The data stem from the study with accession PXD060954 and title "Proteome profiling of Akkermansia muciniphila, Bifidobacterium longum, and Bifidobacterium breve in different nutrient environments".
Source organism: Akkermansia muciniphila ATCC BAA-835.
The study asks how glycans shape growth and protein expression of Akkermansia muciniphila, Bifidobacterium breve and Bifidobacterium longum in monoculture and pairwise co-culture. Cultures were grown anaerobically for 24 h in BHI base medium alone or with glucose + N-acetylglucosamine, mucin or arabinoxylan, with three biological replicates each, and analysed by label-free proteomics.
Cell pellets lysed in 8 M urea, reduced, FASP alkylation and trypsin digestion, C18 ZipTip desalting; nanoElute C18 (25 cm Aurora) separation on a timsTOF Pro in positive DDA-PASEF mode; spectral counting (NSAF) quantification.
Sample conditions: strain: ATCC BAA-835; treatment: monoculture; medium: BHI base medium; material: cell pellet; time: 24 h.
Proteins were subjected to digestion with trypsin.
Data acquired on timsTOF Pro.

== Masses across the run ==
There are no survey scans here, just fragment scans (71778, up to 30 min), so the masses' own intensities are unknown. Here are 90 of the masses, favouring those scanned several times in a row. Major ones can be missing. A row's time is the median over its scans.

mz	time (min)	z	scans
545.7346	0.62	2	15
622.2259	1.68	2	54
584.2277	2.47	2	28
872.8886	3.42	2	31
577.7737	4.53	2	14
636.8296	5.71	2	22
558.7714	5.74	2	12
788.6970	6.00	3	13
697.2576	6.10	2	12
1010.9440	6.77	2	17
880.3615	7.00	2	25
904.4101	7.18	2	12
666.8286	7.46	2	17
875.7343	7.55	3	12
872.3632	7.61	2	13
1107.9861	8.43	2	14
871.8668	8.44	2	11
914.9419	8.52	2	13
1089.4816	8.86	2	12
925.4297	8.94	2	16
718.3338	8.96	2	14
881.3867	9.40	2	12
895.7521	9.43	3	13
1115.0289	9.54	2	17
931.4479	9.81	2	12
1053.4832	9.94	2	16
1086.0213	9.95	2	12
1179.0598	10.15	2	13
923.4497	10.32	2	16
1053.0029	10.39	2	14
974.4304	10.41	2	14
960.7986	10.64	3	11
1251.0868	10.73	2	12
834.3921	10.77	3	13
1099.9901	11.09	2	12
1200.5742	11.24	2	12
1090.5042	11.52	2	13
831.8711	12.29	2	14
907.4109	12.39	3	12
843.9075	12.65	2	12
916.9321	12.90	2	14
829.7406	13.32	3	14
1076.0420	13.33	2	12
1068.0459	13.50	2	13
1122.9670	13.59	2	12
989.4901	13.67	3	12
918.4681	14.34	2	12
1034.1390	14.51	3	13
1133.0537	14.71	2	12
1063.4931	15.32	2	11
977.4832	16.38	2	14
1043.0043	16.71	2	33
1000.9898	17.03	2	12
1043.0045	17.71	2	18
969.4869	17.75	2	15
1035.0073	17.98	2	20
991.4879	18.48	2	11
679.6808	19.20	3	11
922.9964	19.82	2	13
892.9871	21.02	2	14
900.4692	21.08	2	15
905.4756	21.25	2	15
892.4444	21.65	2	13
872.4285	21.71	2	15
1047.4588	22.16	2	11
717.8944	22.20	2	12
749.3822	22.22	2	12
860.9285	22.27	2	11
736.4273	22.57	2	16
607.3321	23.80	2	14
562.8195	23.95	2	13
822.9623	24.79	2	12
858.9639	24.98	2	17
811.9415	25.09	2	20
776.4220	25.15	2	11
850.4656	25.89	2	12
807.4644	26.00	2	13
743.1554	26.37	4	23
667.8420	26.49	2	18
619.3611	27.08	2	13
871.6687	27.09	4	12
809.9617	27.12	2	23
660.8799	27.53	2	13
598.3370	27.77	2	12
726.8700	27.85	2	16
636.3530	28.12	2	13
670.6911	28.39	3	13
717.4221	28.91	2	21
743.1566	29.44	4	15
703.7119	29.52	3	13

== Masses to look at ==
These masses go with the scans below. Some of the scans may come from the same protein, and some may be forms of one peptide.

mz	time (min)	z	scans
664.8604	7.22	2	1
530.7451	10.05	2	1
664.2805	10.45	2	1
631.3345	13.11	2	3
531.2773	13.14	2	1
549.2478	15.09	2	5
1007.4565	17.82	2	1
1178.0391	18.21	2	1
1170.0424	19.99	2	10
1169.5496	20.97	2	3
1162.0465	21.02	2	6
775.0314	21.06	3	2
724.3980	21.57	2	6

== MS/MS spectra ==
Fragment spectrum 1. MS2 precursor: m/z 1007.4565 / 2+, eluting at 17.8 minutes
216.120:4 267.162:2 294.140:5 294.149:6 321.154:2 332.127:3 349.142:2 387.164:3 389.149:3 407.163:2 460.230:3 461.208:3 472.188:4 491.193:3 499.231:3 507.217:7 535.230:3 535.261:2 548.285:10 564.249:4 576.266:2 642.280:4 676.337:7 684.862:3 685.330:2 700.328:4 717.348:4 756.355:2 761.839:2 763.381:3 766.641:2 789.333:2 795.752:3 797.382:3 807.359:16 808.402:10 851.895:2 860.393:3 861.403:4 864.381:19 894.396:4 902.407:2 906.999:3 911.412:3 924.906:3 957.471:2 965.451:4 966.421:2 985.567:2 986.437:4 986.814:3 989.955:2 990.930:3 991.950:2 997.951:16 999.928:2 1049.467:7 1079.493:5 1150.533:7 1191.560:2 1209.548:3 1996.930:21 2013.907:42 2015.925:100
Likeliest peptide: HDGPGVLSMANAGPGTNGSQF
Conf.: confident
Lower-ranked matches: none close
Protein: Peptidyl-prolyl cis-trans isomerase (Amuc_1026, B2UQW7)
Identified fragments:
294.149 → y2+
387.164 → int. NGSQ
407.163 → b4+
676.337 → b7+
763.381 → b8+
807.359 → y8+
851.895 → b19-H2O++
864.381 → y9+
894.396 → b9+
924.906 → b20++
965.451 → b10+
1049.467 → y11+
1079.493 → b11+
1150.533 → b12+
2013.907 → parent+

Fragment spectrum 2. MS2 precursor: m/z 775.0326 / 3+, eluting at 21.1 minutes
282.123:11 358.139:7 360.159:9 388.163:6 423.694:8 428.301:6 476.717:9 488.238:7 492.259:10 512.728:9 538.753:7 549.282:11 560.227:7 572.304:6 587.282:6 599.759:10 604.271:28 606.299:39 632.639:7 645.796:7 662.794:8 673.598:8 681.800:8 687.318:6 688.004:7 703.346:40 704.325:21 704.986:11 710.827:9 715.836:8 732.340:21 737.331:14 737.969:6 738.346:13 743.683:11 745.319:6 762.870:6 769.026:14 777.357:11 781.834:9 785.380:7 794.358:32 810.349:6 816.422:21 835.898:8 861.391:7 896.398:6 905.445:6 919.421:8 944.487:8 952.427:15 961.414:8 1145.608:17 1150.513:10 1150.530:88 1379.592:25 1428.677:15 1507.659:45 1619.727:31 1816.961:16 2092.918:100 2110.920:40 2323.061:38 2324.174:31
Likeliest peptide: VIPDFMIQGGDPTGTGMGGPGYR
Conf.: confident
Lower-ranked matches: none close
Protein: Peptidyl-prolyl cis-trans isomerase (Amuc_1026, B2UQW7)
Identified fragments:
476.717 → y10++
492.259 → y4+
549.282 → y5+
572.304 → b5+
606.299 → y6+
703.346 → b6+
732.340 → int. PDFMIQ
737.331 → y7+
745.319 → y16-H2O++
769.026 → parent-H2O+++
794.358 → y8+
816.422 → b7+
944.487 → b8+
952.427 → y10+
1150.530 → y12+
1379.592 → y15+
1428.677 → b14+
1507.659 → y16+
2092.918 → y21-H2O+
2110.920 → y21+
2323.061 → parent+

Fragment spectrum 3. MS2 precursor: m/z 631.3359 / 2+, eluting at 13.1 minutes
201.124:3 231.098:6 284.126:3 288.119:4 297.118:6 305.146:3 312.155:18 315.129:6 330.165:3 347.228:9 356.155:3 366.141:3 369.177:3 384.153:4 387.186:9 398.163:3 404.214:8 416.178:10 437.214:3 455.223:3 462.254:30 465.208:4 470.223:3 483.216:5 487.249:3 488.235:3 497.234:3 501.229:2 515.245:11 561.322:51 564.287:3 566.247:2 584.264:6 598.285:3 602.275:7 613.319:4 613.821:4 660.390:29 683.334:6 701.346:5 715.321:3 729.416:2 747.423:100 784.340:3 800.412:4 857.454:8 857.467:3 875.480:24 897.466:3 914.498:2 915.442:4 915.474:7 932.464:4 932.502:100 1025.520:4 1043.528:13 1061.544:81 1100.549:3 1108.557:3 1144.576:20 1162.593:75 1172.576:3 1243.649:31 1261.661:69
Likeliest peptide: VTEGQSVVDSIK
Conf.: confident
Lower-ranked matches: none close
Protein: Peptidyl-prolyl cis-trans isomerase (Amuc_1026, B2UQW7)
Identified fragments:
201.124 → b2+
231.098 → int. TE
288.119 → int. TEG
297.118 → int. EGQ-H2O
312.155 → b3-H2O+
315.129 → int. EGQ
330.165 → b3+
347.228 → y3+
369.177 → b4-H2O+
387.186 → b4+
416.178 → int. TEGQ
462.254 → y4+
487.249 → a5+
497.234 → b5-H2O+
515.245 → b5+
561.322 → y5+
584.264 → b6-H2O+
602.275 → b6+
660.390 → y6+
683.334 → b7-H2O+
701.346 → b7+
729.416 → y7-H2O+
747.423 → y7+
800.412 → b8+
857.467 → y8-H2O+
875.480 → y8+
914.498 → y9-H2O+
915.442 → b9+
915.474 → y9-NH3+
932.502 → y9+
1043.528 → y10-H2O+
1061.544 → y10+
1144.576 → y11-H2O+
1162.593 → y11+
1261.661 → parent+

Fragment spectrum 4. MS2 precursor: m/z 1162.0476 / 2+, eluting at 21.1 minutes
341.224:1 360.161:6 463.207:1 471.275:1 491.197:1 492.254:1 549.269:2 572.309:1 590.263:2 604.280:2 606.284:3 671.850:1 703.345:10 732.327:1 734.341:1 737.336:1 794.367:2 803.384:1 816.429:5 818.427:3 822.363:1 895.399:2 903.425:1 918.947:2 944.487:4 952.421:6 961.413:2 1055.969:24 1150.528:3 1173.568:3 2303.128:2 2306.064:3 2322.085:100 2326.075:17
Same neutral mass as scan 2, at another charge and at about the same time. Shared peaks include scan 2's b7+, b8+, y4+, y5+, y7+, y8+, y10+ and y12+.
Likeliest peptide: VIPDFMIQGGDPTGTGMGGPGYR
Conf.: confident
Lower-ranked matches: none close
Protein: Peptidyl-prolyl cis-trans isomerase (Amuc_1026, B2UQW7)
Identified fragments:
491.197 → int. PDFM
492.254 → y4+
549.269 → y5+
572.309 → b5+
604.280 → int. PDFMI
703.345 → b6+
737.336 → y7+
794.367 → y8+
816.429 → b7+
895.399 → y9+
944.487 → b8+
952.421 → y10+
1055.969 → y21++
1150.528 → y12+
1173.568 → b11+

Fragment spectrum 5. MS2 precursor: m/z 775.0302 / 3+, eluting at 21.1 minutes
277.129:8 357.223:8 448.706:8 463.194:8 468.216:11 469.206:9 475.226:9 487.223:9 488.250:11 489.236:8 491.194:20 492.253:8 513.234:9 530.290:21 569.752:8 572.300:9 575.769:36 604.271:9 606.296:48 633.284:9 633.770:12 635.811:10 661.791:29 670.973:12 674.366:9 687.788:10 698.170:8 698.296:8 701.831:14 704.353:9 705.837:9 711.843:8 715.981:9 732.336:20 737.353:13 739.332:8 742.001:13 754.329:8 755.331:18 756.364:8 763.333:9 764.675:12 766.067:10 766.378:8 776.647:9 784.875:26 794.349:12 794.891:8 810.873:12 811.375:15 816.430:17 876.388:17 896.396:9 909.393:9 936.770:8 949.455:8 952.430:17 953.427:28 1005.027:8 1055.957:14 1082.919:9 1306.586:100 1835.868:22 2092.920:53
Same precursor as scan 2 and at about the same time. Recurring here: that scan's b5+, b7+, y4+, y6+, y8+ and y10+.
Likeliest peptide: VIPDFMIQGGDPTGTGMGGPGYR
Conf.: confident
Lower-ranked matches: none close
Protein: Peptidyl-prolyl cis-trans isomerase (Amuc_1026, B2UQW7)
Identified fragments:
475.226 → y4-NH3+
491.194 → int. PDFM
492.253 → y4+
572.300 → b5+
575.769 → y12++
606.296 → y6+
633.284 → y13++
661.791 → y14++
732.336 → int. PDFMIQ
737.353 → y7+
754.329 → y16++
794.349 → y8+
810.873 → y17++
811.375 → y17++ M+1
816.430 → b7+
876.388 → y18++
952.430 → y10+
1055.957 → y21++
2092.920 → y21-H2O+

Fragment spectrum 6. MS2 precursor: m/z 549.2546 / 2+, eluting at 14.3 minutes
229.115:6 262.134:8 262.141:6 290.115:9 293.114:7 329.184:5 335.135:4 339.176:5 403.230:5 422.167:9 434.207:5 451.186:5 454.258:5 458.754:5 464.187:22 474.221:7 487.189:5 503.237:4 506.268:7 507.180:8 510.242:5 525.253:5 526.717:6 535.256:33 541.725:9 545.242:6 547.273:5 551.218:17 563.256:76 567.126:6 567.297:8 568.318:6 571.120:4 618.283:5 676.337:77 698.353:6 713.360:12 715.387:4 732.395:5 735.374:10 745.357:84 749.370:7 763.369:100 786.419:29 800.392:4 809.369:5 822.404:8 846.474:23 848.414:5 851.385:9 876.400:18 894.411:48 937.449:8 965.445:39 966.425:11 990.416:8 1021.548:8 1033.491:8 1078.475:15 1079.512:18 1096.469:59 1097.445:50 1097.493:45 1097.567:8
Relative to scan 1, this peptide measures about 916.40 Da lighter. Recurring here: scan 1's b7+, b8+, b9+ and b10+.
Likeliest peptide: HDGPGVLSMAN
Conf.: confident
Lower-ranked matches: none close
Protein: Peptidyl-prolyl cis-trans isomerase (Amuc_1026, B2UQW7)
Identified fragments:
290.115 → int. SMA
335.135 → y3+
422.167 → y4+
464.187 → b5+
474.221 → b10-H2O++
535.256 → y5+
545.242 → b6-H2O+
563.256 → b6+
676.337 → b7+
735.374 → a8+
745.357 → b8-H2O+
763.369 → b8+
876.400 → b9-H2O+
894.411 → b9+
937.449 → a10+
965.445 → b10+
1097.493 → parent+

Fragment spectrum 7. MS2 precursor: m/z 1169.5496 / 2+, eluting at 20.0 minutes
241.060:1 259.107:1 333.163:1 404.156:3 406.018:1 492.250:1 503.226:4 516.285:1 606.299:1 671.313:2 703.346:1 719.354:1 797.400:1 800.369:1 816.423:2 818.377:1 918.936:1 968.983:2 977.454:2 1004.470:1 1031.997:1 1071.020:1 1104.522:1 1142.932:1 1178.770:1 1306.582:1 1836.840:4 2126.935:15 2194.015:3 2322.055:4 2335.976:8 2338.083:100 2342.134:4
Likeliest peptide: VIPNFM(ox)IQGGDPTGTGMGGPGYR
Conf.: doubtful
Lower-ranked matches: VIPNFMIQGGDPTGTGM(ox)GGPGYR - doubtful
Protein: a variant or close relative of Peptidyl-prolyl cis-trans isomerase (Amuc_1026, B2UQW7), if the peptide is right
Identified fragments, assuming the first:
492.250 → y4+
606.299 → y6+
2338.083 → parent+

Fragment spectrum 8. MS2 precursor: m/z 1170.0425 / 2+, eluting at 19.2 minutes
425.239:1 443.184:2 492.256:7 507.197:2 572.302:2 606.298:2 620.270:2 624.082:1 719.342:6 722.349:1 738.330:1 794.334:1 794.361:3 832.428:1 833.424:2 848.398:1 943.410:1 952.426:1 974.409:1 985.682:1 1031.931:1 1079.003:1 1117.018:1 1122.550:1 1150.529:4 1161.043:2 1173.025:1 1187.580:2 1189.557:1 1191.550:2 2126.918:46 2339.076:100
Relative to scan 4, the neutral mass is about 15.99 Da heavier. The peaks in common include scan 4's b5+, y4+, y8+, y10+ and y12+. Moved by the same mass: scan 4's b6+ to 719.342, b7+ to 832.428, b11+ to 1189.557.
Likeliest peptide: VIPDFM(ox)IQGGDPTGTGMGGPGYR
Conf.: fairly confident
Lower-ranked matches: none close
Protein: Peptidyl-prolyl cis-trans isomerase (Amuc_1026, B2UQW7)
Identified fragments:
425.239 → b4+
492.256 → y4+
572.302 → b5+
606.298 → y6+
620.270 → int. PDFM(ox)I
719.342 → b6+
794.361 → y8+
832.428 → b7+
952.426 → y10+
1150.529 → y12+
1161.043 → parent-H2O++
1189.557 → b11+
2126.918 → y21+
2339.076 → parent+

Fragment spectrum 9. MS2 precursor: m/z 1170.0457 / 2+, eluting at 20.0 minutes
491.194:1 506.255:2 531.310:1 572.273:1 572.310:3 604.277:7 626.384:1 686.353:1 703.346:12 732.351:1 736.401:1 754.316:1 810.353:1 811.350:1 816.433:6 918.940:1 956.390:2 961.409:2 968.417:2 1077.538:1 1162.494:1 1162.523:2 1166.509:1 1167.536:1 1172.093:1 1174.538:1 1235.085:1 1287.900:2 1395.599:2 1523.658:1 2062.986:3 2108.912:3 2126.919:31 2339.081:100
Against scan 4, the neutral mass is about 16.00 Da heavier. The peaks in common include that scan's b5+, b6+ and b7+. Moved by the same mass: scan 4's y8+ to 810.353, y10+ to 968.417, y12+ to 1166.509.
Likeliest peptide: VIPDFMIQGGDPTGTGM(ox)GGPGYR
Conf.: fairly confident
Lower-ranked matches: none close
Protein: Peptidyl-prolyl cis-trans isomerase (Amuc_1026, B2UQW7)
Identified fragments:
491.194 → int. PDFM
572.310 → b5+
604.277 → int. PDFMI
703.346 → b6+
810.353 → y8+
816.433 → b7+
968.417 → y10+
1166.509 → y12+
1395.599 → y15+
1523.658 → y16+
2108.912 → y21-H2O+
2126.919 → y21+
2339.081 → parent+

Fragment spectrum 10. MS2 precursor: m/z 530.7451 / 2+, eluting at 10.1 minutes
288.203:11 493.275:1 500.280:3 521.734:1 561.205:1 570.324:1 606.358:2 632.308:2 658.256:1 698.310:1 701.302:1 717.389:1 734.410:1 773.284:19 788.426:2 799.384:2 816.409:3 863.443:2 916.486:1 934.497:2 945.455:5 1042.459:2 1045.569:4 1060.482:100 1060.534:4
Likeliest peptide: DEC(cam)RPDLR
Conf.: confident
Lower-ranked matches: none close
Protein: Peptidyl-prolyl cis-trans isomerase (Amuc_1026, B2UQW7)
Identified fragments:
288.203 → y2+
500.280 → y4+
521.734 → parent-H2O++
561.205 → b4+
658.256 → b5+
773.284 → b6+
799.384 → y6-NH3+
816.409 → y6+
945.455 → y7+
1060.482 → parent+

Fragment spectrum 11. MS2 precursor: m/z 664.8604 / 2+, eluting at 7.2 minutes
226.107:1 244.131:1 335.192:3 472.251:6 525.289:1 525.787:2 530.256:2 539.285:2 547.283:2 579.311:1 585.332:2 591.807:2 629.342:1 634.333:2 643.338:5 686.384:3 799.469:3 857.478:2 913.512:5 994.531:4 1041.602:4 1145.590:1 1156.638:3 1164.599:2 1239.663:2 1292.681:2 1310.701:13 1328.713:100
Likeliest peptide: ATDKNITIHTSK
Conf.: confident
Lower-ranked matches: none close
Protein: Peptidyl-prolyl cis-trans isomerase (Amuc_1026, B2UQW7)
Identified fragments:
335.192 → y3+
472.251 → y4+
530.256 → b5+
539.285 → b10-H2O++
585.332 → y5+
591.807 → b11++
629.342 → y11++
643.338 → b6+
686.384 → y6+
799.469 → y7+
857.478 → b8+
913.512 → y8+
994.531 → b9+
1041.602 → y9+
1156.638 → y10+
1164.599 → b11-H2O+
1239.663 → y11-H2O+
1328.713 → parent+

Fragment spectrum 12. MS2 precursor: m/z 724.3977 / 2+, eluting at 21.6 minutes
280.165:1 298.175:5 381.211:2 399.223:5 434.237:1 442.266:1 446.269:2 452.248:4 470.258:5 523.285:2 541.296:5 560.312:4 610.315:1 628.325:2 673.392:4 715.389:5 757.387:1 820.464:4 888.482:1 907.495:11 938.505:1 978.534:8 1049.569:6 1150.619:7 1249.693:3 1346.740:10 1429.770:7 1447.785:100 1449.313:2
Likeliest peptide: TPVTAASFLNLASR
Conf.: confident
Lower-ranked matches: none close
Protein: Peptidyl-prolyl cis-trans isomerase (Amuc_1026, B2UQW7)
Identified fragments:
280.165 → b3-H2O+
298.175 → b3+
381.211 → b4-H2O+
399.223 → b4+
442.266 → a5+
446.269 → y4+
452.248 → b5-H2O+
470.258 → b5+
523.285 → b6-H2O+
541.296 → b6+
560.312 → y5+
610.315 → b7-H2O+
628.325 → b7+
673.392 → y6+
715.389 → parent-H2O++
757.387 → b8-H2O+
820.464 → y7+
888.482 → b9+
907.495 → y8+
978.534 → y9+
1049.569 → y10+
1150.619 → y11+
1249.693 → y12+
1346.740 → y13+
1447.785 → parent+

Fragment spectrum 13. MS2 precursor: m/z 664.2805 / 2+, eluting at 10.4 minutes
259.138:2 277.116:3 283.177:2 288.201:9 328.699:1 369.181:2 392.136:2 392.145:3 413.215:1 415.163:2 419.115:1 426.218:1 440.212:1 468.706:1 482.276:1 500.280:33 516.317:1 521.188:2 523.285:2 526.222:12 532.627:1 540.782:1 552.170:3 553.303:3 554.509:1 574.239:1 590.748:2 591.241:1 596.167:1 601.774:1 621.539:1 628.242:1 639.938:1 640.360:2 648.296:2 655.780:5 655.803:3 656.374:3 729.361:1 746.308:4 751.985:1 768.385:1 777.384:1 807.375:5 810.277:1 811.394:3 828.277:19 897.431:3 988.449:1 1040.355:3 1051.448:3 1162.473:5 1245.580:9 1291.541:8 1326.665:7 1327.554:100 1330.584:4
Relative to scan 10, this peptide measures about 267.07 Da heavier. The peaks in common include that scan's y2+ and y4+. Moved by the same mass: scan 10's b4+ to 828.277 (b6+ here), b6+ to 1040.355 (b8+ here).
Likeliest peptide: FEDEC(triox)RPDLR
Conf.: fairly confident
Lower-ranked matches: none close
Protein: Peptidyl-prolyl cis-trans isomerase (Amuc_1026, B2UQW7)
Identified fragments:
277.116 → b2+
288.201 → y2+
328.699 → y5++
392.145 → b3+
468.706 → y7++
482.276 → y4-H2O+
500.280 → y4+
521.188 → b4+
526.222 → y8++
552.170 → int. DEC(triox)R
590.748 → y9++
655.780 → parent-NH3++
656.374 → y5+
807.375 → y6+
810.277 → b6-H2O+
828.277 → b6+
1040.355 → b8+
1051.448 → y8+
1162.473 → y9-H2O+
1327.554 → parent+

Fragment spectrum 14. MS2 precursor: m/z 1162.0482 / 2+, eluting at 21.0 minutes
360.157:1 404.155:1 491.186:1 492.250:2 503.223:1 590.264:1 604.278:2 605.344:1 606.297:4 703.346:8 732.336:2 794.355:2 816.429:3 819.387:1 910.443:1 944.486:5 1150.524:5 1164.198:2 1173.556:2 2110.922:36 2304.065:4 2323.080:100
Same precursor as scan 4 and at about the same time. Shared peaks include that scan's b6+, b7+, b8+, b11+, y4+, y8+ and y12+.
Likeliest peptide: VIPDFMIQGGDPTGTGMGGPGYR
Conf.: fairly confident
Lower-ranked matches: none close
Protein: Peptidyl-prolyl cis-trans isomerase (Amuc_1026, B2UQW7)
Identified fragments:
492.250 → y4+
604.278 → int. PDFMI
606.297 → y6+
703.346 → b6+
732.336 → int. PDFMIQ
794.355 → y8+
816.429 → b7+
944.486 → b8+
1150.524 → y12+
1173.556 → b11+
2110.922 → y21+
2323.080 → parent+

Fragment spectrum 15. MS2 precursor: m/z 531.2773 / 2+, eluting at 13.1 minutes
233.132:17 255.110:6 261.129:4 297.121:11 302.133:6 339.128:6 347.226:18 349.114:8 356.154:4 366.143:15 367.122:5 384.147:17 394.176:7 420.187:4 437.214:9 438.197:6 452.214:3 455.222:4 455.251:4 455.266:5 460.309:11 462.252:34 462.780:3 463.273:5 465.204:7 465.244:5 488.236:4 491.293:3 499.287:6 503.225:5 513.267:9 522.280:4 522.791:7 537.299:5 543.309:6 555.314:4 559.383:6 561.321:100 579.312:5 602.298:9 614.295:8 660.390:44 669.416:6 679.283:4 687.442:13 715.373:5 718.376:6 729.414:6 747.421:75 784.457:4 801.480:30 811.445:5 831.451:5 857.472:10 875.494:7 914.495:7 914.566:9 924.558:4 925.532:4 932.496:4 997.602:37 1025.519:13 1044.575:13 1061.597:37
Compared with scan 3, the neutral mass is about 200.12 Da lighter. The peaks in common include scan 3's y3+, y4+, y5+, y6+, y7+ and y9+.
Likeliest peptide: EGQSVVDSIK
Conf.: confident
Lower-ranked matches: none close
Protein: Peptidyl-prolyl cis-trans isomerase (Amuc_1026, B2UQW7)
Identified fragments:
297.121 → b3-H2O+
302.133 → int. VDS
347.226 → y3+
384.147 → b4-H2O+
462.252 → y4+
543.309 → y5-H2O+
561.321 → y5+
660.390 → y6+
729.414 → y7-H2O+
747.421 → y7+
857.472 → y8-H2O+
914.495 → y9-H2O+
932.496 → y9+

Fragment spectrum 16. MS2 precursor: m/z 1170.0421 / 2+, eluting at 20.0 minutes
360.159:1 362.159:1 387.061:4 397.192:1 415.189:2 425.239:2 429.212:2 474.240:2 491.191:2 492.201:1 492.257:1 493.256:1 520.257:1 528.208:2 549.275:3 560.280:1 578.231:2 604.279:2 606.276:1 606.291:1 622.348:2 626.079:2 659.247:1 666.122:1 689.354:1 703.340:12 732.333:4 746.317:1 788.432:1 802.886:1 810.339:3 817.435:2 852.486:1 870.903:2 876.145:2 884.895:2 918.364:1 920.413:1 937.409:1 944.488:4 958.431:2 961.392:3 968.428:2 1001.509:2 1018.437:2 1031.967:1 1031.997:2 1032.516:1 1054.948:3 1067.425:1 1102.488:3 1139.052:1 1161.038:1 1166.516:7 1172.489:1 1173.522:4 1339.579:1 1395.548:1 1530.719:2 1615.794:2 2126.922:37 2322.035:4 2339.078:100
Same precursor as scan 8. A modification may sit on another residue here, which would move the fragments between the two sites. Recurring here: scan 8's b4+, y4+, y6+ and y21+.
Likeliest peptide: VIPDFMIQGGDPTGTGM(ox)GGPGYR
Conf.: fairly confident
Lower-ranked matches: none close
Protein: Peptidyl-prolyl cis-trans isomerase (Amuc_1026, B2UQW7)
Identified fragments:
425.239 → b4+
491.191 → int. PDFM
492.257 → y4+
520.257 → int. FMIQ
549.275 → y5+
604.279 → int. PDFMI
606.291 → y6+
703.340 → b6+
732.333 → int. PDFMIQ
944.488 → b8+
968.428 → y10+
1001.509 → b9+
1054.948 → y21-H2O++
1161.038 → parent-H2O++
1166.516 → y12+
2126.922 → y21+
2339.078 → parent+

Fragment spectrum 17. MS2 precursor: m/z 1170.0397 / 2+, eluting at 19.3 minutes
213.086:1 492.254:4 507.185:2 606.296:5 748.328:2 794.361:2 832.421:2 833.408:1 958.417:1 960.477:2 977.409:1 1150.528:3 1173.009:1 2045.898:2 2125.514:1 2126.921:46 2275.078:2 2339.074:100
The same precursor as scan 16. A modification may sit on another residue here, which would move the fragments between the two sites. Recurring here: that scan's y4+, y6+ and y21+.
Likeliest peptide: VIPDFM(ox)IQGGDPTGTGMGGPGYR
Conf.: fairly confident
Lower-ranked matches: none close
Protein: Peptidyl-prolyl cis-trans isomerase (Amuc_1026, B2UQW7)
Identified fragments:
492.254 → y4+
507.185 → int. PDFM(ox)
606.296 → y6+
748.328 → int. PDFM(ox)IQ
794.361 → y8+
832.421 → b7+
960.477 → b8+
1150.528 → y12+
2126.921 → y21+
2339.074 → parent+

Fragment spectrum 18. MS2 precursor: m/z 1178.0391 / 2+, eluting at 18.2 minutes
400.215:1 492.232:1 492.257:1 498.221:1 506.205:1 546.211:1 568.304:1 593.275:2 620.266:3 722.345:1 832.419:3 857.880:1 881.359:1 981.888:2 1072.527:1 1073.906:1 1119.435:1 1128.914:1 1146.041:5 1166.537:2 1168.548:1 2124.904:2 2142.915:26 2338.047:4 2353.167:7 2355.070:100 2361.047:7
Relative to scan 8, this peptide measures about 15.99 Da heavier. The peaks in common include scan 8's b7+ and y4+. Moved by the same mass: scan 8's y12+ to 1166.537, y21+ to 2142.915.
Likeliest peptide: VIPDFM(ox)IQGGDPTGTGM(ox)GGPGYR
Conf.: tentative
Lower-ranked matches: none close
Protein: Peptidyl-prolyl cis-trans isomerase (Amuc_1026, B2UQW7), if the peptide is right
Identified fragments:
492.257 → y4+
832.419 → b7+
1146.041 → parent-CH4SO++
1166.537 → y12+
2124.904 → y21-H2O+
2142.915 → y21+
2355.070 → parent+

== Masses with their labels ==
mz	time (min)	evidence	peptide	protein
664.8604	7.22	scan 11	ATDKNITIHTSK	Peptidyl-prolyl cis-trans isomerase (B2UQW7)
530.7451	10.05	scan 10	DEC(cam)RPDLR	Peptidyl-prolyl cis-trans isomerase (B2UQW7)
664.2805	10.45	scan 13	FEDEC(triox)RPDLR	Peptidyl-prolyl cis-trans isomerase (B2UQW7)
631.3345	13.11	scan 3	VTEGQSVVDSIK	Peptidyl-prolyl cis-trans isomerase (B2UQW7)
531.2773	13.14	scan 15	EGQSVVDSIK	Peptidyl-prolyl cis-trans isomerase (B2UQW7)
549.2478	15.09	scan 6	HDGPGVLSMAN	Peptidyl-prolyl cis-trans isomerase (B2UQW7)
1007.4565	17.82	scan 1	HDGPGVLSMANAGPGTNGSQF	Peptidyl-prolyl cis-trans isomerase (B2UQW7)
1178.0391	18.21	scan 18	VIPDFM(ox)IQGGDPTGTGM(ox)GGPGYR (uncertain)	Peptidyl-prolyl cis-trans isomerase (B2UQW7), if the peptide is right
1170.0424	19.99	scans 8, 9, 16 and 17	VIPDFM(ox)IQGGDPTGTGMGGPGYR	Peptidyl-prolyl cis-trans isomerase (B2UQW7)
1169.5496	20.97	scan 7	VIPNFM(ox)IQGGDPTGTGMGGPGYR (only a guess)	a variant or close relative of Peptidyl-prolyl cis-trans isomerase (B2UQW7), if the peptide is right
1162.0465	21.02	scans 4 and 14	VIPDFMIQGGDPTGTGMGGPGYR	Peptidyl-prolyl cis-trans isomerase (B2UQW7)
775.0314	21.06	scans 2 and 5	VIPDFMIQGGDPTGTGMGGPGYR	Peptidyl-prolyl cis-trans isomerase (B2UQW7)
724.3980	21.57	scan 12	TPVTAASFLNLASR	Peptidyl-prolyl cis-trans isomerase (B2UQW7)

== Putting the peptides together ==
- Scans 1, 2, 3, 4, 5, 6, 8, 9, 10, 11, 12, 13, 14, 15, 16 and 17: 9 peptides of Peptidyl-prolyl cis-trans isomerase (Amuc_1026, B2UQW7). These scans cover residues 2-13, 25-38, 49-102 and 122-133 of its 167 residues. Scans 7 and 18 may belong here too.